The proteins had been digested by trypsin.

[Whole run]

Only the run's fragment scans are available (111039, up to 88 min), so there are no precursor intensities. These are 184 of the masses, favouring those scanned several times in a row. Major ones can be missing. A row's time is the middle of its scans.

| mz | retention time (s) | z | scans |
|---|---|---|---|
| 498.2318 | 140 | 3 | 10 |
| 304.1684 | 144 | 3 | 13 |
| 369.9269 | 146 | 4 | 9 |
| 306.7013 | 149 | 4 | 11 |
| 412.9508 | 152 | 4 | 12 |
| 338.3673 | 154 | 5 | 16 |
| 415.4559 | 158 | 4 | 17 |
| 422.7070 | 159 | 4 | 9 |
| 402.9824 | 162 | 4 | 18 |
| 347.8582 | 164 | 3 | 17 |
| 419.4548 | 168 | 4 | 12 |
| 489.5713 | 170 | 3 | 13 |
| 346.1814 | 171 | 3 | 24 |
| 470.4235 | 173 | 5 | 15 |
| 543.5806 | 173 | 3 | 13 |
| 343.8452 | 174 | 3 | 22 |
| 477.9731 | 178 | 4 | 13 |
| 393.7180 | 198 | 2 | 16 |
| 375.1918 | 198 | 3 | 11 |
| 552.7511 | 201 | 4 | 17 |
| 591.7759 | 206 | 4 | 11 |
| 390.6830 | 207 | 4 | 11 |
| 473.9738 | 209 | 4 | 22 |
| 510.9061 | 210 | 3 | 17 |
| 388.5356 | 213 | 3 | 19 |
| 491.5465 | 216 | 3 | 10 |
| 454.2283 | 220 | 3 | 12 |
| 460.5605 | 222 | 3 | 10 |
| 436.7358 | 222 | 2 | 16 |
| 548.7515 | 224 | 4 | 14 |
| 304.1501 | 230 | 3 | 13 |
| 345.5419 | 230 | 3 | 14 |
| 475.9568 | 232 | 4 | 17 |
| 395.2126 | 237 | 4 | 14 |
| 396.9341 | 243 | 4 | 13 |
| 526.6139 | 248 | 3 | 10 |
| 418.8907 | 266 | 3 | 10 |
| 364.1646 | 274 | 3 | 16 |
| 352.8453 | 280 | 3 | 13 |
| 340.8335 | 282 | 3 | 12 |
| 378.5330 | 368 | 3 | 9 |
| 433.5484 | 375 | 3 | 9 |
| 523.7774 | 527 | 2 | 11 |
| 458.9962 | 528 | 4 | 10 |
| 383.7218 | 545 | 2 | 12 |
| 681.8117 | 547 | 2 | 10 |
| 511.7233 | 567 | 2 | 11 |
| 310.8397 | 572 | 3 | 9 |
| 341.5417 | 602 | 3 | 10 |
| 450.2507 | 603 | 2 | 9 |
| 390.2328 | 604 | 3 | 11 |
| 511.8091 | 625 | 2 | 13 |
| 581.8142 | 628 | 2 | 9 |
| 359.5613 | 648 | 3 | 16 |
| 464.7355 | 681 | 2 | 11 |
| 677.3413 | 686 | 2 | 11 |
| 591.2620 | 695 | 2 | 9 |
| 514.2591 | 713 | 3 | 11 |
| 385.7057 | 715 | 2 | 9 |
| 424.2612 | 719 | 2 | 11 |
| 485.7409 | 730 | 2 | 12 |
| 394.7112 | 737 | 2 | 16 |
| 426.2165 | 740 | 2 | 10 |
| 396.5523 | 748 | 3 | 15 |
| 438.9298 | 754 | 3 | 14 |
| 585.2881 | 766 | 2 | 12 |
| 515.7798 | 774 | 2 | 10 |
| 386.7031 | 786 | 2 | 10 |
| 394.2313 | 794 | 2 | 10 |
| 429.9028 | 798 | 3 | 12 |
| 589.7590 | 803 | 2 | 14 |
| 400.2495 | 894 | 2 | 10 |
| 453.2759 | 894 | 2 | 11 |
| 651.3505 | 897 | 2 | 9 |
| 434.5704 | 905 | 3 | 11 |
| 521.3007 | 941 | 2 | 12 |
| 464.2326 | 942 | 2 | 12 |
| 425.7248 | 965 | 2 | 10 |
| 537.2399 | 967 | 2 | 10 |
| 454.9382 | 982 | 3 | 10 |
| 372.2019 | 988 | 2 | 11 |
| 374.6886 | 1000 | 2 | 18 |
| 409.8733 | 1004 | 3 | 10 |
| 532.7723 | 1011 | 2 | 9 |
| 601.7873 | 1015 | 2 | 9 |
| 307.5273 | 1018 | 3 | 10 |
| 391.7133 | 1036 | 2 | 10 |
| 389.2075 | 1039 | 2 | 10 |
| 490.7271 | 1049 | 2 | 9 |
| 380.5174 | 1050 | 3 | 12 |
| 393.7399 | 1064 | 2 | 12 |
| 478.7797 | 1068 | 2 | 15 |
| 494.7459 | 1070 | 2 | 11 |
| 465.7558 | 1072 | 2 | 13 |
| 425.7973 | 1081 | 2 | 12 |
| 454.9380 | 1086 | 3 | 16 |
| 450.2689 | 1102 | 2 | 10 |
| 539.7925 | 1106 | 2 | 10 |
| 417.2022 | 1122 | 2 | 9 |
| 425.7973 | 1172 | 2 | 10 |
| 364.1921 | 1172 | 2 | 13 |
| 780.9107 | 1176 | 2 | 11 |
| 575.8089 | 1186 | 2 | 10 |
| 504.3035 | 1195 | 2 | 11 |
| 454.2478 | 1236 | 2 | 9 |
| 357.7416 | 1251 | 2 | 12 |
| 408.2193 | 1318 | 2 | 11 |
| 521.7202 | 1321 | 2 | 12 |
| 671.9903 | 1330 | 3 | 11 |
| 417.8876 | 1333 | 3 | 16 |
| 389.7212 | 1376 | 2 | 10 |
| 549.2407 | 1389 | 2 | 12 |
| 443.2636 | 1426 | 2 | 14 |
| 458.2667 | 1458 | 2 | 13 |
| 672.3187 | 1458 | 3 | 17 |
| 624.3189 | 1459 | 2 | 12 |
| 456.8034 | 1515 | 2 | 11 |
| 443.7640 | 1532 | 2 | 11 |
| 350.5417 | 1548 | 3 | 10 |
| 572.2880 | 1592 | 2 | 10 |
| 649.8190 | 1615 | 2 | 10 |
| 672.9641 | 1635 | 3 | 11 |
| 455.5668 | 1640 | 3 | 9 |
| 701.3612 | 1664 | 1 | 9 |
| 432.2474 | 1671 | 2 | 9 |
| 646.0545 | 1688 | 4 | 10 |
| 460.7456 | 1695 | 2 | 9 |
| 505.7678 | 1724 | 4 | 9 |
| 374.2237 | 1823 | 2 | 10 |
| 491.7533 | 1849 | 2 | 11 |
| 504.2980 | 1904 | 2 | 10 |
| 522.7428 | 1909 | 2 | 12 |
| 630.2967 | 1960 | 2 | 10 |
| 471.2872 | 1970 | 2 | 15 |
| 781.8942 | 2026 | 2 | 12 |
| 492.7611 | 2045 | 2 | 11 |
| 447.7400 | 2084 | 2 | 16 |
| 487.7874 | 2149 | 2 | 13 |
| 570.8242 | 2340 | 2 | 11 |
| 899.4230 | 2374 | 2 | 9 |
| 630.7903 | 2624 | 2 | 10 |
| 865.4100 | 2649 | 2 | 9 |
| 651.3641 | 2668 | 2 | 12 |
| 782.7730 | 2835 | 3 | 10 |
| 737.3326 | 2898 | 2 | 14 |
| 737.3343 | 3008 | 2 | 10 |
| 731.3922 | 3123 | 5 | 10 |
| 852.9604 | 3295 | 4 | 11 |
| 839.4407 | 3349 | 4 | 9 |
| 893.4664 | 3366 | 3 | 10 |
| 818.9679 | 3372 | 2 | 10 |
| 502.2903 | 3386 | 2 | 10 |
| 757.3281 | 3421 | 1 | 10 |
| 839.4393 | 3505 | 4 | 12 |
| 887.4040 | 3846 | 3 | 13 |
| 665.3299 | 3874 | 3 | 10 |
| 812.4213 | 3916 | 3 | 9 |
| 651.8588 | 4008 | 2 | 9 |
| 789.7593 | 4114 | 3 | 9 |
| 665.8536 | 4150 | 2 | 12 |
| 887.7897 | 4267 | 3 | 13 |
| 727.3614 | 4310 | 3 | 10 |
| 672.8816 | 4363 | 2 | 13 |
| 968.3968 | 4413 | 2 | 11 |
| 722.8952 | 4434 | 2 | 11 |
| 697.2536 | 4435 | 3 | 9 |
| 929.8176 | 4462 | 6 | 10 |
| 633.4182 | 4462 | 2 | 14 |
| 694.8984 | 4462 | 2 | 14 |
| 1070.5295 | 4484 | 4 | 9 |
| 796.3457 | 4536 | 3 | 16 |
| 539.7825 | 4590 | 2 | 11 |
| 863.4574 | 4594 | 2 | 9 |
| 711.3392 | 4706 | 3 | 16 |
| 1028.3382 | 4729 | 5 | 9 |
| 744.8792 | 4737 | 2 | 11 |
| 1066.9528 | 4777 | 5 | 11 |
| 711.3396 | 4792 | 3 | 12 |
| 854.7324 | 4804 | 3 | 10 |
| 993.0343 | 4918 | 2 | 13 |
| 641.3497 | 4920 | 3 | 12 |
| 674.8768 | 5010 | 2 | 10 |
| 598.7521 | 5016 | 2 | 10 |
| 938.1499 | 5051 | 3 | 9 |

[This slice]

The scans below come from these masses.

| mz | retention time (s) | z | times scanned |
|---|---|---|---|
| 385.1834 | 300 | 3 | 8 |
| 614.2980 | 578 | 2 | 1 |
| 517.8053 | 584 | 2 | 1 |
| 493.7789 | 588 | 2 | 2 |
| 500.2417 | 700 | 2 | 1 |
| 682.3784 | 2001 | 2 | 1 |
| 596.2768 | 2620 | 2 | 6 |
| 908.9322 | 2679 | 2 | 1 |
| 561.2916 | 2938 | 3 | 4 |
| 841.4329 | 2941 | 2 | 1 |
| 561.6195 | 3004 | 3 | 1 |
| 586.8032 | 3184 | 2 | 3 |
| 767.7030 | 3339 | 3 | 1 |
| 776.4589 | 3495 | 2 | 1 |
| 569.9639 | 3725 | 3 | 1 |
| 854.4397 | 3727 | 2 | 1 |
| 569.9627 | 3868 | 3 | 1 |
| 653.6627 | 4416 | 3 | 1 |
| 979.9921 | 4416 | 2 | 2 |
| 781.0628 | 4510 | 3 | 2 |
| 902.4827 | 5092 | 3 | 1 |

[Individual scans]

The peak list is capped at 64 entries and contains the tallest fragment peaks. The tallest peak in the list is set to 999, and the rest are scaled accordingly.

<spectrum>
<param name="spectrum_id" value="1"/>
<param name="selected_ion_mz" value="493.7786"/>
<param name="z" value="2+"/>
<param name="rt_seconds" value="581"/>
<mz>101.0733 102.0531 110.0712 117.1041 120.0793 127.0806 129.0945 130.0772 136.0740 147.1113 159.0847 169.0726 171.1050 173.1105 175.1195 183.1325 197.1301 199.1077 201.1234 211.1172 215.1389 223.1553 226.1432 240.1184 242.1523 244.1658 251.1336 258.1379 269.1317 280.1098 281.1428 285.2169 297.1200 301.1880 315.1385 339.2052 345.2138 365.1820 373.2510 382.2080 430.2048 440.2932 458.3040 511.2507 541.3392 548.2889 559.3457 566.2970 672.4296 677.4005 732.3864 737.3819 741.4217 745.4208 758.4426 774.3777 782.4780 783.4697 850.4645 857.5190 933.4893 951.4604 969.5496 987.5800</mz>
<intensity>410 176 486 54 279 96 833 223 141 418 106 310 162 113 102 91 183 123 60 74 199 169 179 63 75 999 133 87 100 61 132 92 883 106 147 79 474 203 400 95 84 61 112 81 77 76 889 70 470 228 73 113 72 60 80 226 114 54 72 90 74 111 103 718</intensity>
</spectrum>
Putative IDs:
#1 EGQITITPK [very high, 99%]
Annotated peaks: 102.0531 = a1 | 147.1113 = y1 | 244.1658 = y2 | 297.1200 = b3-H2O | 345.2138 = y3 | 511.2507 = b5-H2O | 541.3392 = y5-H2O | 559.3457 = y5 | 672.4296 = y6 | 782.4780 = y7-H2O | 783.4697 = y7-NH3

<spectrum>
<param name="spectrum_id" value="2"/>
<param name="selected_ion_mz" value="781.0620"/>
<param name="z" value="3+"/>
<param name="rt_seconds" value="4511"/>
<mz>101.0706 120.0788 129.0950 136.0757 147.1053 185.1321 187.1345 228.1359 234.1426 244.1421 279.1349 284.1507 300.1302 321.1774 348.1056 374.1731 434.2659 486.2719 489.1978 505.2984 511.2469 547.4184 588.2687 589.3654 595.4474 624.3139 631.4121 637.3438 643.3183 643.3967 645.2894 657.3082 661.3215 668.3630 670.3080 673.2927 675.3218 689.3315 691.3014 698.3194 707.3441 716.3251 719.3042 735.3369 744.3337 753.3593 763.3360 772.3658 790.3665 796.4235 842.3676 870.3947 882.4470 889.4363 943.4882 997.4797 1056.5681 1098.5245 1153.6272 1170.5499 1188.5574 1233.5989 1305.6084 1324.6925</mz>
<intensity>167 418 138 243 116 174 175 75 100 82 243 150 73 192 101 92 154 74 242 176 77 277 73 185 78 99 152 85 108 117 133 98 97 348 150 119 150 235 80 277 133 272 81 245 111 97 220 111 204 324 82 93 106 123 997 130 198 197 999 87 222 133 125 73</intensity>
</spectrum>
Putative IDs:
#1 LTSPFEDVQGNPLFQYALSSK [very high, 99%]
Annotated peaks: 101.0706 = imm Q | 120.0788 = imm F | 136.0757 = imm Y | 228.1359 = internal-VQ | 234.1426 = y2 | 300.1302 = internal-QGN | 321.1774 = y3 | 374.1731 = internal-PFE | 434.2659 = y4 | 486.2719 = internal-PLFQ | 489.1978 = internal-PFED | 505.2984 = y5 | 588.2687 = internal-PFEDV | 668.3630 = y6 | 716.3251 = internal-PFEDVQ | 790.3665 = b7 | 796.4235 = y7 | 889.4363 = b8 | 943.4882 = y8 | 1056.5681 = y9 | 1153.6272 = y10 | 1170.5499 = b11-H2O | 1188.5574 = b11 | 1324.6925 = y12

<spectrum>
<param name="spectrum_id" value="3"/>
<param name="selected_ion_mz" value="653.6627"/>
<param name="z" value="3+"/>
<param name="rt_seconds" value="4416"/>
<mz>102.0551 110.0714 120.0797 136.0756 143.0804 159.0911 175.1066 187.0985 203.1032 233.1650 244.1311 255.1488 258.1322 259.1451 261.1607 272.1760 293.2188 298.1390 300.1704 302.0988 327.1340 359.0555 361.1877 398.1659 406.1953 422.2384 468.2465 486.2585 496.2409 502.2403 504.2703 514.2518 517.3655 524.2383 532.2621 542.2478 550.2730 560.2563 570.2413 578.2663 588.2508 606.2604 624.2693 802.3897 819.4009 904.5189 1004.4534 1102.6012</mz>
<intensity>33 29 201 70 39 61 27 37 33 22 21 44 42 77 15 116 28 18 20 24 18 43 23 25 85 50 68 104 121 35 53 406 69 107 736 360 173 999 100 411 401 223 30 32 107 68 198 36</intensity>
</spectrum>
Putative IDs:
#1 TTPEEADIGLIAYYFQK [high, 90%]
Annotated peaks: 102.0551 = imm E | 120.0797 = imm F | 136.0756 = imm Y | 175.1066 = a2 | 203.1032 = b2 | 422.2384 = y3 | 802.3897 = y6-NH3 | 819.4009 = y6 | 1102.6012 = y9

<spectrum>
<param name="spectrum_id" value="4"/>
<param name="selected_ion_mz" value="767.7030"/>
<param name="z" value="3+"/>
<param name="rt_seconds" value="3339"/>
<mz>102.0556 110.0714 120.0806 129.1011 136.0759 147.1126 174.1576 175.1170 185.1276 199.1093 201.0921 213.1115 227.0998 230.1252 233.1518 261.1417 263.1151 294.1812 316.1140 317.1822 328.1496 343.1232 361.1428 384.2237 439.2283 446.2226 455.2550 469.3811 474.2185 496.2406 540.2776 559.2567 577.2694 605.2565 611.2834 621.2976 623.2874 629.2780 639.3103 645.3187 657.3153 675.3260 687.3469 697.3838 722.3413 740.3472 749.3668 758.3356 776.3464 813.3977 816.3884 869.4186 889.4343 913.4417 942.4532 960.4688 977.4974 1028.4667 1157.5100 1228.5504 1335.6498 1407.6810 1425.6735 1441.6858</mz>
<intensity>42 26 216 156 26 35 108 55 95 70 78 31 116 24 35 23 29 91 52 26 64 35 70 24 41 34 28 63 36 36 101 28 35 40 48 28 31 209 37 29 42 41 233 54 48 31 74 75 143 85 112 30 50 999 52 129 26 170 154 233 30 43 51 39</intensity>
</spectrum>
Putative IDs:
#1 IAPETSVDFIAEDPEFTTYR [very high, 99%]
Annotated peaks: 102.0556 = imm E | 120.0806 = imm F | 136.0759 = imm Y | 175.1170 = y1 | 185.1276 = b2 | 316.1140 = internal-AED | 328.1496 = internal-PET | 439.2283 = y3 | 540.2776 = y4 | 629.2780 = internal-PETSVD | 687.3469 = y5 | 813.3977 = b8 | 816.3884 = y6 | 913.4417 = y7 | 942.4532 = b9-H2O | 960.4688 = b9 | 1028.4667 = y8 | 1157.5100 = y9 | 1228.5504 = y10

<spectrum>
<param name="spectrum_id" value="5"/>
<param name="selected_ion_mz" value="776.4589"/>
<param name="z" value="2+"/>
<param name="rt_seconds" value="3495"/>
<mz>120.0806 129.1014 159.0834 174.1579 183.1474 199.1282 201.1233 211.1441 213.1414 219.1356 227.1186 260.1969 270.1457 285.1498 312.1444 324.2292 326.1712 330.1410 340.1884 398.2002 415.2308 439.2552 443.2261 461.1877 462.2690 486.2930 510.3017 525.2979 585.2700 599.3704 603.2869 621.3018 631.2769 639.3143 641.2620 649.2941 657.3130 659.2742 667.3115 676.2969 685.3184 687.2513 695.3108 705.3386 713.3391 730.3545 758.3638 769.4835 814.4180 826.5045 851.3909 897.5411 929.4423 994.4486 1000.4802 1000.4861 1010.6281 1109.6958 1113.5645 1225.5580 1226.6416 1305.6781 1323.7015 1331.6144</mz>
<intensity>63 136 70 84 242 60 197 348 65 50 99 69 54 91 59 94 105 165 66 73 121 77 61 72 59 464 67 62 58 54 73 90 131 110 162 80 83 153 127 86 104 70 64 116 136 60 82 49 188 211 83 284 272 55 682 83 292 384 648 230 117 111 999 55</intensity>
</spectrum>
Putative IDs:
#1 SANGIVIAGGILPEIK [very high, 99%]
Annotated peaks: 129.1014 = y1-H2O | 260.1969 = y2 | 324.2292 = internal-ILP | 330.1410 = b4 | 340.1884 = internal-LPE | 415.2308 = a5 | 443.2261 = b5 | 486.2930 = y4 | 769.4835 = y7 | 826.5045 = y8 | 897.5411 = y9 | 1010.6281 = y10 | 1109.6958 = y11

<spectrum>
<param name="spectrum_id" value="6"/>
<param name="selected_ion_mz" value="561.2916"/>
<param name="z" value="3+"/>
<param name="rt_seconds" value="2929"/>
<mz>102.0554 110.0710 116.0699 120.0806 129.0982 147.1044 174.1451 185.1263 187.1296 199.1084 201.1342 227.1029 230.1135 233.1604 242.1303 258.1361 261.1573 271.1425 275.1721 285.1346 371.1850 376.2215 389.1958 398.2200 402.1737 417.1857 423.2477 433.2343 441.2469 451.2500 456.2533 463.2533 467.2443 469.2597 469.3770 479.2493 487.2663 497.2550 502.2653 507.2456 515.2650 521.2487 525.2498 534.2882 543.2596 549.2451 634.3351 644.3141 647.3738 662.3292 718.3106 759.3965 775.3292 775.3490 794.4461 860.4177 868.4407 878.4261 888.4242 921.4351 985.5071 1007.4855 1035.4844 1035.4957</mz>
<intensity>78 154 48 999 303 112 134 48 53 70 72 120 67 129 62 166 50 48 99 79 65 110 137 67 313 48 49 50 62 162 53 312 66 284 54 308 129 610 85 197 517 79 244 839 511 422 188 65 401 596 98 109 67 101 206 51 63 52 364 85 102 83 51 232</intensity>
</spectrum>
Putative IDs:
#1 TYHFLPEFLASTQK [very high, 99%]
Annotated peaks: 102.0554 = imm E | 110.0710 = imm H | 120.0806 = imm F | 199.1084 = internal-PE-CO | 227.1029 = internal-PE | 230.1135 = internal-TQ | 275.1721 = y2 | 285.1346 = internal-HF | 371.1850 = b6-H2O^2 | 376.2215 = y3 | 398.2200 = internal-HFL | 402.1737 = b3 | 463.2533 = y4 | 502.2653 = y9-NH3^2 | 521.2487 = a4 | 534.2882 = y5 | 549.2451 = b4 | 634.3351 = a5 | 644.3141 = b5-H2O | 647.3738 = y6 | 662.3292 = b5 | 759.3965 = b6 | 794.4461 = y7 | 888.4242 = b7 | 1035.4957 = b8

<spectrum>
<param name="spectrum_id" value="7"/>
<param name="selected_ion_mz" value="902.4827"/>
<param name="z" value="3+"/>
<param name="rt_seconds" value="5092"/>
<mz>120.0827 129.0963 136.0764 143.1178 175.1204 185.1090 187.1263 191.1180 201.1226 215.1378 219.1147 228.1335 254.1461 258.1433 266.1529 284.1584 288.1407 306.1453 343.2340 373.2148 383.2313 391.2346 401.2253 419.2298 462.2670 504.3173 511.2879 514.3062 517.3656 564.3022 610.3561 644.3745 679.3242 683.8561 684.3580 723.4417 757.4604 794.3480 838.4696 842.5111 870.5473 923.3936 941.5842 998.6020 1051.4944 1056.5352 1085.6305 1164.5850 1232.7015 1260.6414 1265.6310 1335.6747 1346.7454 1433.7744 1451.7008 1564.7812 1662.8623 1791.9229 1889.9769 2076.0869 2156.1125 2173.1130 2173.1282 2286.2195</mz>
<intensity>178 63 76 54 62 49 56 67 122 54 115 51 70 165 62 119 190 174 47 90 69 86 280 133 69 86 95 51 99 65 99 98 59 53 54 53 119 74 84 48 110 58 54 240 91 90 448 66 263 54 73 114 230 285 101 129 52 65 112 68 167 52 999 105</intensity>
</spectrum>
Putative IDs:
#1 FASLIPSVVQVLDATIKEN[+0.9840]DTTNTK [very high, 98%]
Annotated peaks: 120.0827 = imm F | 191.1180 = a2 | 219.1147 = b2 | 288.1407 = b3-H2O | 306.1453 = b3 | 343.2340 = internal-TIK | 383.2313 = internal-PSVV | 391.2346 = a4 | 401.2253 = b4-H2O | 419.2298 = b4 | 511.2879 = internal-PSVVQ | 514.3062 = b5-H2O | 564.3022 = y5 | 610.3561 = internal-PSVVQV | 679.3242 = y6 | 794.3480 = y7 | 923.3936 = y8 | 1051.4944 = y9 | 1164.5850 = y10 | 1265.6310 = y11 | 1451.7008 = y13 | 1564.7812 = y14 | 1791.9229 = y16 | 2156.1125 = y20-H2O

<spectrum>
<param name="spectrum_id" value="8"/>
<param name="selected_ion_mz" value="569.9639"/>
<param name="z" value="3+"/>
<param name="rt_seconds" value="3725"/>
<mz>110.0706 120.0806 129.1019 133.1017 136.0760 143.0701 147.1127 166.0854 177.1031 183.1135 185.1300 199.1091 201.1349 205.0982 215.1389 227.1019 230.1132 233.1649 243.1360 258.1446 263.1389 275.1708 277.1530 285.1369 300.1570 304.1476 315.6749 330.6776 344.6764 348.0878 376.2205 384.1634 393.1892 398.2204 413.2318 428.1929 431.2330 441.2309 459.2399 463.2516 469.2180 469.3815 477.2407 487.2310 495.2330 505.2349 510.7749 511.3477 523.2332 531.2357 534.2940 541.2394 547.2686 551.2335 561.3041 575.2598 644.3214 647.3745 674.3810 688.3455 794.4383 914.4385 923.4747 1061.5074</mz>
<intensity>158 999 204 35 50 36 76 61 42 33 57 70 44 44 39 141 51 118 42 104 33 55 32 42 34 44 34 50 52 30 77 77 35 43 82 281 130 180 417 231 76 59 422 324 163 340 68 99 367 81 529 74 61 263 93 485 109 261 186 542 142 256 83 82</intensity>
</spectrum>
Relative to scan 6, this peptide measures about 26.02 Da heavier. Shared peaks include that scan's y2, y3, y4, y5, y6 and y7. Moved by the same mass: that scan's b3 to 428.1929, b4 to 575.2598, b5 to 688.3455, b7 to 914.4385, b8 to 1061.5074.
Putative IDs:
#1 [+26.0157]-TYHFLPEFLASTQK [high, 85%]
Annotated peaks: 110.0706 = imm H | 120.0806 = imm F | 129.1019 = y1-H2O | 136.0760 = imm Y | 147.1127 = y1 | 185.1300 = internal-LA | 199.1091 = internal-PE-CO | 227.1019 = internal-PE | 230.1132 = internal-TQ | 258.1446 = y2-NH3 | 263.1389 = a2 | 275.1708 = y2 | 285.1369 = internal-HF | 315.6749 = y6-NH3^2 | 344.6764 = b5^2 | 376.2205 = y3 | 398.2204 = internal-HFL | 428.1929 = b3 | 463.2516 = y4 | 510.7749 = y9^2 | 534.2940 = y5 | 547.2686 = a4 | 575.2598 = b4 | 647.3745 = y6 | 688.3455 = b5 | 794.4383 = y7 | 914.4385 = b7 | 923.4747 = y8 | 1061.5074 = b8

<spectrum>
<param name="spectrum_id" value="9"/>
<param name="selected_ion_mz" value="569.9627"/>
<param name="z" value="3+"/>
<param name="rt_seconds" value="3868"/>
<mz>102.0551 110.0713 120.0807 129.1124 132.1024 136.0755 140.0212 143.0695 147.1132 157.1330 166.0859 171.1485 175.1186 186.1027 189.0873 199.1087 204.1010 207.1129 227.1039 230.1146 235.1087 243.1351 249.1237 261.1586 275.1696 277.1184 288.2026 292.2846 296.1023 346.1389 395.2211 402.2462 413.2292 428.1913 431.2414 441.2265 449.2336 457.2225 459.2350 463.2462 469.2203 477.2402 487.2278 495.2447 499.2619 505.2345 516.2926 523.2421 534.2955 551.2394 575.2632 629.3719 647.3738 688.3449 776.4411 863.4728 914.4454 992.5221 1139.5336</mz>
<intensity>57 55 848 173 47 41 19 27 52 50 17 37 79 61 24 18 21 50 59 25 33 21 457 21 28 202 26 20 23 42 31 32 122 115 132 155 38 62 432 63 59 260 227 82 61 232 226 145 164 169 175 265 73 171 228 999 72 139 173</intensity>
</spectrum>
Same precursor as scan 8, but 2 min later. Shared peaks include scan 8's b4, b5, b7, y1, y2, y4, y5 and y6.
Putative IDs:
#1 [+26.0157]-TYHFLPEFLASTQK [moderate, 80%]
Annotated peaks: 102.0551 = imm E | 110.0713 = imm H | 120.0807 = imm F | 136.0755 = imm Y | 147.1132 = y1 | 275.1696 = y2 | 428.1913 = b3 | 463.2462 = y4 | 534.2955 = y5 | 575.2632 = b4 | 629.3719 = y6-H2O | 647.3738 = y6 | 688.3449 = b5 | 776.4411 = y7-H2O | 914.4454 = b7

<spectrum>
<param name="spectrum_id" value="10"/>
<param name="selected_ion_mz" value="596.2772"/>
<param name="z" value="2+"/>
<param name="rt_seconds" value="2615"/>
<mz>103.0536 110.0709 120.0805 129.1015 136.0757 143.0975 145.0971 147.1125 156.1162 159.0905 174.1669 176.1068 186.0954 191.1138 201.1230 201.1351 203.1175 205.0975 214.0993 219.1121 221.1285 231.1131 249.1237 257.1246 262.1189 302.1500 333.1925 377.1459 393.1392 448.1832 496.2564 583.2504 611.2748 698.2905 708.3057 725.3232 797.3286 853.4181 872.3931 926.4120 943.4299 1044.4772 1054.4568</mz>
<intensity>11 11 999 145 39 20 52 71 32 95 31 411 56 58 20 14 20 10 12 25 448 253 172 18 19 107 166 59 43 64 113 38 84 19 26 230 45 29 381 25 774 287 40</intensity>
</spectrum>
Putative IDs:
#1 FTAFNDYWK [very high, 99%]
Annotated peaks: 120.0805 = imm F | 129.1015 = y1-H2O | 136.0757 = imm Y | 147.1125 = y1 | 159.0905 = imm W | 219.1121 = internal-AF | 221.1285 = a2 | 231.1131 = b2-H2O | 249.1237 = b2 | 262.1189 = internal-FN | 302.1500 = b3-H2O | 333.1925 = y2 | 377.1459 = internal-FND | 393.1392 = internal-NDY | 448.1832 = internal-AFND | 496.2564 = y3 | 611.2748 = y4 | 708.3057 = y5-NH3 | 725.3232 = y5 | 872.3931 = y6 | 926.4120 = y7-NH3 | 943.4299 = y7 | 1044.4772 = y8

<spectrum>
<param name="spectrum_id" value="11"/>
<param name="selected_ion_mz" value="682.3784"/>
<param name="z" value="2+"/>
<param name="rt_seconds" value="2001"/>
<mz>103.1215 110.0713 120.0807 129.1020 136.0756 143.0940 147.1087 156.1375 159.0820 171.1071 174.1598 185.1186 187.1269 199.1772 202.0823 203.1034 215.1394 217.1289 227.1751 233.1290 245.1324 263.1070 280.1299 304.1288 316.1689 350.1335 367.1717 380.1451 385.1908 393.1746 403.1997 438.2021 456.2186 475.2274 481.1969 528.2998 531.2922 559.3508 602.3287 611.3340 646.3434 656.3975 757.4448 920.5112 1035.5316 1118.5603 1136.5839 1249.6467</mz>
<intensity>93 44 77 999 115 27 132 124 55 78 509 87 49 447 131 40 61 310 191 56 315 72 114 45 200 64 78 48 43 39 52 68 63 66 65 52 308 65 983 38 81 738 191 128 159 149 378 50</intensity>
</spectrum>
Putative IDs:
#1 ILTDYTPPTTLK isolated at M+1 [very high, 99%]
Annotated peaks: 129.1020 = y1-H2O | 136.0756 = imm Y | 199.1772 = a2 | 227.1751 = b2 | 380.1451 = internal-TDY | 559.3508 = y5 | 656.3975 = y6 | 757.4448 = y7 | 920.5112 = y8 | 1035.5316 = y9 | 1118.5603 = y10-H2O | 1136.5839 = y10

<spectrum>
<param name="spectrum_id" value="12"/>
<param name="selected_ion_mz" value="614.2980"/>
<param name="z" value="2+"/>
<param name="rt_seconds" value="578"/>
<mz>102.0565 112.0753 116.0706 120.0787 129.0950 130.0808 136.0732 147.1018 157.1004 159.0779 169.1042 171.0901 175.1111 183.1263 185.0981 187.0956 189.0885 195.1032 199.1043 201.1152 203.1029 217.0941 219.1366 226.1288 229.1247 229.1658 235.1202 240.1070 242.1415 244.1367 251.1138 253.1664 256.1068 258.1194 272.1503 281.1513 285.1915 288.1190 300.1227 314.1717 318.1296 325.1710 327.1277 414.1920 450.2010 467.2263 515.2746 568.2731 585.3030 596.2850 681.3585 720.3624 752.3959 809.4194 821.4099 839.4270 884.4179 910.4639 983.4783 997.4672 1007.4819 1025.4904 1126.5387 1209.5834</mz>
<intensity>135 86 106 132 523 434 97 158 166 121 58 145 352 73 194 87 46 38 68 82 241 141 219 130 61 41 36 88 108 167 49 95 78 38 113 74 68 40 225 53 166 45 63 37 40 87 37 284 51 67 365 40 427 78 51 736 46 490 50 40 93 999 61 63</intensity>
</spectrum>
Putative IDs:
#1 TTDASALTYER [very high, 99%]
Annotated peaks: 102.0565 = imm E | 159.0779 = internal-AS | 203.1029 = b2 | 288.1190 = internal-TDA | 300.1227 = b3-H2O | 318.1296 = b3 | 450.2010 = y3-NH3 | 467.2263 = y3 | 568.2731 = y4 | 681.3585 = y5 | 752.3959 = y6 | 821.4099 = y7-H2O | 839.4270 = y7 | 910.4639 = y8 | 1007.4819 = y9-H2O | 1025.4904 = y9 | 1126.5387 = y10

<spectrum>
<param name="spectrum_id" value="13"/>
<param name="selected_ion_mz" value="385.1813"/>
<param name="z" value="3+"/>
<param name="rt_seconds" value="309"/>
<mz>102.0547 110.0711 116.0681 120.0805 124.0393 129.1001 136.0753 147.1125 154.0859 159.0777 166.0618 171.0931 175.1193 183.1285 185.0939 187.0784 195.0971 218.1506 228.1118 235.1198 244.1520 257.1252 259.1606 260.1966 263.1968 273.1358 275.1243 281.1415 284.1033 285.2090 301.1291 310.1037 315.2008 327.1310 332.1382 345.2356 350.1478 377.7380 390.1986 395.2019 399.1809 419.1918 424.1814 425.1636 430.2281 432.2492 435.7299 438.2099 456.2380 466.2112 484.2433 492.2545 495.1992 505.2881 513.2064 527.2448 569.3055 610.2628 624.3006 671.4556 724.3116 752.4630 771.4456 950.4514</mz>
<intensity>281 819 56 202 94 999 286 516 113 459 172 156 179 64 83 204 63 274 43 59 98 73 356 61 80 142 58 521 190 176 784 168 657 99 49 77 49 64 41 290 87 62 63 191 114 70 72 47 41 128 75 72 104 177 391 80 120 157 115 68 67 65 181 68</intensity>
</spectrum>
Putative IDs:
#1 YHPDPNDPAK [very high, 99%]
Annotated peaks: 110.0711 = imm H | 136.0753 = imm Y | 147.1125 = y1 | 218.1506 = y2 | 273.1358 = a2 | 301.1291 = b2 | 315.2008 = y3 | 327.1310 = internal-DPN | 350.1478 = internal-HPD | 424.1814 = internal-PDPN | 430.2281 = y4 | 495.1992 = b4-H2O | 513.2064 = b4 | 527.2448 = y5-NH3 | 610.2628 = b5 | 624.3006 = y6-NH3 | 724.3116 = b6

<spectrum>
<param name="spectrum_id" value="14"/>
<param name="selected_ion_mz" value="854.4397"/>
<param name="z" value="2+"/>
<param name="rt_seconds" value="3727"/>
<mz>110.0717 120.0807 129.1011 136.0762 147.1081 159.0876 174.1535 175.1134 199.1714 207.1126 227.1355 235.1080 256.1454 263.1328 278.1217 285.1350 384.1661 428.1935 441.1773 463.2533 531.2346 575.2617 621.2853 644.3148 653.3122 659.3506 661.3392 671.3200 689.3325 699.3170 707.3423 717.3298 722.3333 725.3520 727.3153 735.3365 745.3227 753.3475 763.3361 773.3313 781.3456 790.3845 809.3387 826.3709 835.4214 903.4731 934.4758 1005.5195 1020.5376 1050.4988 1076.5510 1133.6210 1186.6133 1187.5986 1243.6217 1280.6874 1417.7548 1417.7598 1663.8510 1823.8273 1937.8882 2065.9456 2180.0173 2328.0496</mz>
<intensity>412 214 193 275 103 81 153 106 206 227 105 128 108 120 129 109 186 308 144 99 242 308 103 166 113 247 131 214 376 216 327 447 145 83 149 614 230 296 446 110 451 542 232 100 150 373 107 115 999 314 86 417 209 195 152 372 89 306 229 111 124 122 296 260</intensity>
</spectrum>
Putative IDs:
#1 [+26.0157]-TYHFLPEFLASTQK [very low, 35%]
Annotated peaks: 110.0717 = imm H | 120.0807 = imm F | 129.1011 = y1-H2O | 136.0762 = imm Y | 428.1935 = b3 | 463.2533 = y4 | 575.2617 = b4 | 1020.5376 = y9 | 1133.6210 = y10 | 1280.6874 = y11 | 1417.7548 = y12

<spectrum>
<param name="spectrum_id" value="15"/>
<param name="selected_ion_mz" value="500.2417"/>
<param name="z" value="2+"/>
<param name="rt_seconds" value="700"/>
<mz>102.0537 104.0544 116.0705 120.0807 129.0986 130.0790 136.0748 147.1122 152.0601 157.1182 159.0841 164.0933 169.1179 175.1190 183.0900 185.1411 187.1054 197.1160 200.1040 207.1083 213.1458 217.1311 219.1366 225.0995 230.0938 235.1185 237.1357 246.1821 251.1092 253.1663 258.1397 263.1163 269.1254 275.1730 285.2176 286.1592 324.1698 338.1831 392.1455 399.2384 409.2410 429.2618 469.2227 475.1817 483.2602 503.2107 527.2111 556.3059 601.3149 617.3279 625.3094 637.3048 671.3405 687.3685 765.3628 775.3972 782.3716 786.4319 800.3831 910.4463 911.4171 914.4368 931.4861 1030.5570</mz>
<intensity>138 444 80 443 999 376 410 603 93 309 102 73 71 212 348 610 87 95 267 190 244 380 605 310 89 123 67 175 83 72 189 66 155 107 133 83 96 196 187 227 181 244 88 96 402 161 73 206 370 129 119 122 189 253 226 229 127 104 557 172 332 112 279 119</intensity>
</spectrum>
Putative IDs:
#1 AQEDFYVK [very high, 99%]
Annotated peaks: 102.0537 = imm E | 120.0807 = imm F | 136.0748 = imm Y | 147.1122 = y1 | 200.1040 = b2 | 246.1821 = y2 | 392.1455 = internal-EDF | 409.2410 = y3 | 556.3059 = y4 | 671.3405 = y5 | 782.3716 = y6-H2O | 800.3831 = y6 | 910.4463 = y7-H2O | 911.4171 = y7-NH3

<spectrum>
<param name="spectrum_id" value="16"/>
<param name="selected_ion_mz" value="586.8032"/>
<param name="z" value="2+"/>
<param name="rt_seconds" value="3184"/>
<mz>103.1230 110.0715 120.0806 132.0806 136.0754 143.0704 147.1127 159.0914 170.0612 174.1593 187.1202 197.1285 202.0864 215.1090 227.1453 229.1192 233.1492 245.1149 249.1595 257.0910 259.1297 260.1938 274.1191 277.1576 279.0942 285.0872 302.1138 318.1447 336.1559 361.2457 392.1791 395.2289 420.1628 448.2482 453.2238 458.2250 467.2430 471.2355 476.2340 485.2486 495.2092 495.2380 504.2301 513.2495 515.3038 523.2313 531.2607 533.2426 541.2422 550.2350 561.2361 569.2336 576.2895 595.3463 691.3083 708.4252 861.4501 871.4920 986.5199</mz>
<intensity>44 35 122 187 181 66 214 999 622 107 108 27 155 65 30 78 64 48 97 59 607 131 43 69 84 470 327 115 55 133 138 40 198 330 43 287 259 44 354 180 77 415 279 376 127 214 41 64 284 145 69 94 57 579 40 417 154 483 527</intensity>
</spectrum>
Putative IDs:
#1 WDYIFSTIK [very high, 99%]
Annotated peaks: 120.0806 = imm F | 136.0754 = imm Y | 147.1127 = y1 | 159.0914 = imm W | 260.1938 = y2 | 274.1191 = a2 | 302.1138 = b2 | 318.1447 = internal-FST-H2O | 336.1559 = internal-FST | 361.2457 = y3 | 392.1791 = internal-DYI | 485.2486 = y8-NH3^2 | 595.3463 = y5 | 708.4252 = y6 | 871.4920 = y7 | 986.5199 = y8

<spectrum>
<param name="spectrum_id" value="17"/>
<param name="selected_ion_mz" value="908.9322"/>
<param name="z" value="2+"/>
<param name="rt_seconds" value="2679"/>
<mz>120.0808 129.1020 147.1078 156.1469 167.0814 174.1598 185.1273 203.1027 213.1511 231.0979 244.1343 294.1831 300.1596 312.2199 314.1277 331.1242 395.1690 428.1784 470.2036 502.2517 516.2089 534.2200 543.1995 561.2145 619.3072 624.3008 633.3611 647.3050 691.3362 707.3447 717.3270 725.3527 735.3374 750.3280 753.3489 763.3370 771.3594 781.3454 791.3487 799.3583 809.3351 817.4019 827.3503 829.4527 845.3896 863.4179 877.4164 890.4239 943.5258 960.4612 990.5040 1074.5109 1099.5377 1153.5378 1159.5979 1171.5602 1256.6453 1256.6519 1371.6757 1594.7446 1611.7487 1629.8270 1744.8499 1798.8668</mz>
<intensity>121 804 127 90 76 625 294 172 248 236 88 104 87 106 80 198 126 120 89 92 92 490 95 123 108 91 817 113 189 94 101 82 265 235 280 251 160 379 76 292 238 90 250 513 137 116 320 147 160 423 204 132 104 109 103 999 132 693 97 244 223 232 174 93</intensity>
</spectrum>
Putative IDs:
#1 TETNDPSENPVPELFK [high, 90%]
Annotated peaks: 120.0808 = imm F | 129.1020 = y1-H2O | 203.1027 = a2 | 231.0979 = b2 | 294.1831 = y2 | 331.1242 = internal-TND | 428.1784 = b4-H2O | 543.1995 = b5-H2O | 561.2145 = b5 | 624.3008 = internal-PSENPV | 633.3611 = y5 | 943.5258 = y8 | 1159.5979 = y10 | 1256.6519 = y11 | 1371.6757 = y12

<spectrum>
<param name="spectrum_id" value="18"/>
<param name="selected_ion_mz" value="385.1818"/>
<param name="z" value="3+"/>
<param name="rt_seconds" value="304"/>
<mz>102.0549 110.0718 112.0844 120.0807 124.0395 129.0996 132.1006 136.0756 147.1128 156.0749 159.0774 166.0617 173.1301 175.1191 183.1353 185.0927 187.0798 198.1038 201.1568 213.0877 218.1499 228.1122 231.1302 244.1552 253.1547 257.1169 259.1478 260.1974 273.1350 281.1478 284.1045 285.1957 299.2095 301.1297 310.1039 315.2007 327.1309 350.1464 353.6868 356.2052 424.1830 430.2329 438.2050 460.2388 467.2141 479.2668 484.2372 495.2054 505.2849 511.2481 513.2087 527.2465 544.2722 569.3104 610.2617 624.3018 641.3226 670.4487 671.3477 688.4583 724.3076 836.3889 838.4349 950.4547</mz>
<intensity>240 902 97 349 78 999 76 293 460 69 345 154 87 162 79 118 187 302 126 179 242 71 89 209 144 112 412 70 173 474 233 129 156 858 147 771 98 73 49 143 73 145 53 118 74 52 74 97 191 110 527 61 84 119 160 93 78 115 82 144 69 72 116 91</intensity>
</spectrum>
The same precursor as scan 13 and at about the same time. Recurring here: scan 13's b2, b4, b5, b6, y1, y2, y3 and y4.
Putative IDs:
#1 YHPDPNDPAK [very high, 99%]
Annotated peaks: 110.0718 = imm H | 136.0756 = imm Y | 147.1128 = y1 | 218.1499 = y2 | 273.1350 = a2 | 301.1297 = b2 | 315.2007 = y3 | 327.1309 = internal-DPN | 350.1464 = internal-HPD | 424.1830 = internal-PDPN | 430.2329 = y4 | 513.2087 = b4 | 527.2465 = y5-NH3 | 544.2722 = y5 | 610.2617 = b5 | 624.3018 = y6-NH3 | 641.3226 = y6 | 724.3076 = b6

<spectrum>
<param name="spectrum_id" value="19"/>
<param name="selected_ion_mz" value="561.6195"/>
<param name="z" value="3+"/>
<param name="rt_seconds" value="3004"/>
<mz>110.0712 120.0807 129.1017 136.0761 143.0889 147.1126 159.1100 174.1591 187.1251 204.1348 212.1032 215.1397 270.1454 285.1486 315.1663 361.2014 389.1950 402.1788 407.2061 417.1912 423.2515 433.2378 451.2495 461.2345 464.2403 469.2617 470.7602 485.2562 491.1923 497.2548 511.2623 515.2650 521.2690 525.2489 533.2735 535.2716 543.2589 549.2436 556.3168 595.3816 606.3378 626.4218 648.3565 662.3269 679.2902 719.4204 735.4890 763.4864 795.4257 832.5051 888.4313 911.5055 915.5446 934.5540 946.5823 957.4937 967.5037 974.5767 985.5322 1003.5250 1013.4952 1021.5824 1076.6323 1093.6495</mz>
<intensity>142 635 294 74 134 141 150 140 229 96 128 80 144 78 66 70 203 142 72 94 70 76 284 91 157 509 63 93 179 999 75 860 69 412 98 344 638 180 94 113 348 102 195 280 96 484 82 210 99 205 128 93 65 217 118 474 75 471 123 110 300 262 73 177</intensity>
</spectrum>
Against scan 6, the neutral mass is about 0.98 Da heavier. The peaks in common include that scan's b3, b4, b5 and b7. Moved by the same mass: that scan's y4 to 464.2403, y5 to 535.2716, y6 to 648.3565, y7 to 795.4257.
Putative IDs:
#1 TYHFLPEFLASTQ[+0.9840]K [high, 95%]
Annotated peaks: 110.0712 = imm H | 120.0807 = imm F | 129.1017 = y1-H2O | 136.0761 = imm Y | 147.1126 = y1 | 402.1788 = b3 | 464.2403 = y4 | 511.2623 = y9^2 | 535.2716 = y5 | 549.2436 = b4 | 648.3565 = y6 | 662.3269 = b5 | 795.4257 = y7 | 888.4313 = b7 | 1003.5250 = y9-H2O

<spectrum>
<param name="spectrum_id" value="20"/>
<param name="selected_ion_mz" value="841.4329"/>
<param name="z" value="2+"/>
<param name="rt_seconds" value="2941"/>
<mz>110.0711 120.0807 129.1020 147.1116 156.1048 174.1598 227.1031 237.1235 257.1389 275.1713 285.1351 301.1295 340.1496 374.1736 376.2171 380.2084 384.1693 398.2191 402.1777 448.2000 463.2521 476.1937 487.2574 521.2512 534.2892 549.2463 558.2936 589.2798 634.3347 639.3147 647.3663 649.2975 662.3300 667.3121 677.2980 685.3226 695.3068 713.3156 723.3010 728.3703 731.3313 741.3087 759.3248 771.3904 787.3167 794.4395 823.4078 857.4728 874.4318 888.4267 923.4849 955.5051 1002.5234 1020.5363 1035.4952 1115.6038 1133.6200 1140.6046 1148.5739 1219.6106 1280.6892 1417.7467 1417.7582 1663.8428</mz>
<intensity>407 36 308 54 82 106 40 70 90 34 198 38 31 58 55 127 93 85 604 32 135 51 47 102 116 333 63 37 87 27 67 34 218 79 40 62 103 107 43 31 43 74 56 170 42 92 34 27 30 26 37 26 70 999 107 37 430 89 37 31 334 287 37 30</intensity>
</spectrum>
The same neutral mass as scan 6, in a different charge state and at about the same time. Shared peaks include that scan's b7, b8, y2, y3, y4, y5, y6 and y7.
Putative IDs:
#1 TYHFLPEFLASTQK [very high, 99%]
Annotated peaks: 110.0711 = imm H | 120.0807 = imm F | 129.1020 = y1-H2O | 147.1116 = y1 | 227.1031 = internal-PE | 237.1235 = a2 | 257.1389 = internal-HF-CO | 275.1713 = y2 | 285.1351 = internal-HF | 301.1295 = internal-YH | 374.1736 = internal-PEF | 376.2171 = y3 | 384.1693 = b3-H2O | 398.2191 = internal-HFL | 402.1777 = b3 | 448.2000 = internal-YHF | 463.2521 = y4 | 487.2574 = internal-FLPE | 521.2512 = a4 | 534.2892 = y5 | 549.2463 = b4 | 558.2936 = internal-PEFLA | 634.3347 = a5 | 647.3663 = y6 | 662.3300 = b5 | 794.4395 = y7 | 888.4267 = b7 | 923.4849 = y8 | 1002.5234 = y9-H2O | 1020.5363 = y9 | 1035.4952 = b8 | 1115.6038 = y10-H2O | 1133.6200 = y10 | 1148.5739 = b9 | 1219.6106 = b10 | 1280.6892 = y11 | 1417.7467 = y12

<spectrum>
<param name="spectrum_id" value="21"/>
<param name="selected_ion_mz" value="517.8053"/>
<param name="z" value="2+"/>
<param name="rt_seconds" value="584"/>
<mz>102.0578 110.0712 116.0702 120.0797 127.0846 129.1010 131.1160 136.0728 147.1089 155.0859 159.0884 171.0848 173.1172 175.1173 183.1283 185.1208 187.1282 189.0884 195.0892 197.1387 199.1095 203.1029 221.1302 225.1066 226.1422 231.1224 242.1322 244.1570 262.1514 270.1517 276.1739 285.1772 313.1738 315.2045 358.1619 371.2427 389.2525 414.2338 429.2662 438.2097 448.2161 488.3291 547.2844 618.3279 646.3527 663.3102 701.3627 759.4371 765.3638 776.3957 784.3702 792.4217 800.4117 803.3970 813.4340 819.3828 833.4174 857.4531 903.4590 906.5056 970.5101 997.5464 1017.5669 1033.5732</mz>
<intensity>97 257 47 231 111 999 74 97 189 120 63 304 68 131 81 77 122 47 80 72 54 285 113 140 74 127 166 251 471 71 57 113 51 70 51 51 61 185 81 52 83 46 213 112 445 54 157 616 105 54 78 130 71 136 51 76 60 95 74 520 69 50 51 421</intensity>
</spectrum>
Putative IDs:
#1 KFIVVADSR [very high, 99%]
Annotated peaks: 120.0797 = imm F | 175.1173 = y1 | 262.1514 = y2 | 276.1739 = b2 | 371.2427 = b3-H2O | 389.2525 = b3 | 448.2161 = y4 | 488.3291 = b4 | 547.2844 = y5 | 646.3527 = y6 | 759.4371 = y7 | 906.5056 = y8

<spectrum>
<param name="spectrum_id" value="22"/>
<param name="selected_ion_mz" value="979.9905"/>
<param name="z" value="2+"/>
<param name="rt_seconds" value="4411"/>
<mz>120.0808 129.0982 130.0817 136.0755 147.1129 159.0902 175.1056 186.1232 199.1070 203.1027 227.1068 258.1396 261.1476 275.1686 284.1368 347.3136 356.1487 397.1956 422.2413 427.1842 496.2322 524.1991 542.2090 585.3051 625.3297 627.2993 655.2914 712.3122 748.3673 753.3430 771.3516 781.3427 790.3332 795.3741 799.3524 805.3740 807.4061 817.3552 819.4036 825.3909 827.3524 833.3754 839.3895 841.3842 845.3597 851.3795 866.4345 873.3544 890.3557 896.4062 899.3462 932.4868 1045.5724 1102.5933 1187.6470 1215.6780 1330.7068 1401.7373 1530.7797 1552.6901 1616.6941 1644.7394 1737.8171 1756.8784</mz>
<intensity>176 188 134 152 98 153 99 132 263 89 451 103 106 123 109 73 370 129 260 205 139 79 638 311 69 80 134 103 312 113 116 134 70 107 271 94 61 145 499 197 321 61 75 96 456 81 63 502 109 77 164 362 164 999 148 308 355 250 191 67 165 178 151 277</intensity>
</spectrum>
Same neutral mass as scan 3, in a different charge state and at about the same time. Shared peaks include that scan's b2, y3, y6 and y9.
Putative IDs:
#1 TTPEEADIGLIAYYFQK [very high, 99%]
Annotated peaks: 120.0808 = imm F | 136.0755 = imm Y | 147.1129 = y1 | 175.1056 = a2 | 199.1070 = internal-TP | 203.1027 = b2 | 275.1686 = y2 | 422.2413 = y3 | 427.1842 = internal-PEEA | 542.2090 = internal-PEEAD | 585.3051 = y4 | 655.2914 = internal-PEEADI | 748.3673 = y5 | 819.4036 = y6 | 896.4062 = b9-H2O | 932.4868 = y7 | 1045.5724 = y8 | 1102.5933 = y9 | 1215.6780 = y10 | 1330.7068 = y11 | 1401.7373 = y12 | 1530.7797 = y13 | 1756.8784 = y15

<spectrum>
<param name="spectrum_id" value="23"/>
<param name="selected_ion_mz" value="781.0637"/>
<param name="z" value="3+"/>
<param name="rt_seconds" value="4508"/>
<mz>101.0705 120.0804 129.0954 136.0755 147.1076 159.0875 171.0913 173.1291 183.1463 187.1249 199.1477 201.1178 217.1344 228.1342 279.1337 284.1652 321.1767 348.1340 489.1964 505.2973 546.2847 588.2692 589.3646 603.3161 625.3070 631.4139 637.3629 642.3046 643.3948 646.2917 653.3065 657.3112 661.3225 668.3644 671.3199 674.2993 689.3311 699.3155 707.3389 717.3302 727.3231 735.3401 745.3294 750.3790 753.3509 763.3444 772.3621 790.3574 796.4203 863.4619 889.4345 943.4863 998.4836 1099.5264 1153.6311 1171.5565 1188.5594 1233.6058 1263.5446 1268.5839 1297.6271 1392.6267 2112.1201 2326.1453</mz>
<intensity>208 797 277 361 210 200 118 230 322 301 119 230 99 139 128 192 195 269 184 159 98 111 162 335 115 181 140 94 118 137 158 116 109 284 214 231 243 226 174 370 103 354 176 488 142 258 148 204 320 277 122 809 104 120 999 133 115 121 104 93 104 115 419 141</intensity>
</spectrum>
Same precursor as scan 2 and at about the same time. The peaks in common include that scan's b8, b11, y3, y5, y6, y7, y8 and y10.
Putative IDs:
#1 LTSPFEDVQGNPLFQYALSSK [high, 90%]
Annotated peaks: 101.0705 = imm Q | 120.0804 = imm F | 136.0755 = imm Y | 284.1652 = b3-H2O | 321.1767 = y3 | 489.1964 = internal-PFED | 505.2973 = y5 | 546.2847 = b5 | 588.2692 = internal-PFEDV | 657.3112 = b6-H2O | 668.3644 = y6 | 772.3621 = b7-H2O | 790.3574 = b7 | 796.4203 = y7 | 889.4345 = b8 | 943.4863 = y8 | 1153.6311 = y10 | 1188.5594 = b11 | 1268.5839 = b12-NH3

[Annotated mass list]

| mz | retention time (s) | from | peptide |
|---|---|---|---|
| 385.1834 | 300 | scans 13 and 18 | YHPDPNDPAK |
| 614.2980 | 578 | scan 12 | TTDASALTYER |
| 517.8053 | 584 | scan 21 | KFIVVADSR |
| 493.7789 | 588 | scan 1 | EGQITITPK |
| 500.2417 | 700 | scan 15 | AQEDFYVK |
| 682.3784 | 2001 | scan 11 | ILTDYTPPTTLK isolated at M+1 |
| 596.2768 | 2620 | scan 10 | FTAFNDYWK |
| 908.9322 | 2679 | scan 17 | TETNDPSENPVPELFK |
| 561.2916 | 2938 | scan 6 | TYHFLPEFLASTQK |
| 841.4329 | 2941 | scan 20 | TYHFLPEFLASTQK |
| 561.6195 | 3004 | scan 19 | TYHFLPEFLASTQ[+0.9840]K |
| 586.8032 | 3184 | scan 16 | WDYIFSTIK |
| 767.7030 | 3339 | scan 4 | IAPETSVDFIAEDPEFTTYR |
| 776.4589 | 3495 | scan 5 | SANGIVIAGGILPEIK |
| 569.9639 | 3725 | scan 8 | [+26.0157]-TYHFLPEFLASTQK |
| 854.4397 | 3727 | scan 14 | [+26.0157]-TYHFLPEFLASTQK (only a guess) |
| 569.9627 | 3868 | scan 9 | [+26.0157]-TYHFLPEFLASTQK (uncertain) |
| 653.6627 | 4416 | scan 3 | TTPEEADIGLIAYYFQK |
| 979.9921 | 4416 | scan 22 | TTPEEADIGLIAYYFQK |
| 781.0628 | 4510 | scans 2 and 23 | LTSPFEDVQGNPLFQYALSSK |
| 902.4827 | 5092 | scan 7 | FASLIPSVVQVLDATIKEN[+0.9840]DTTNTK |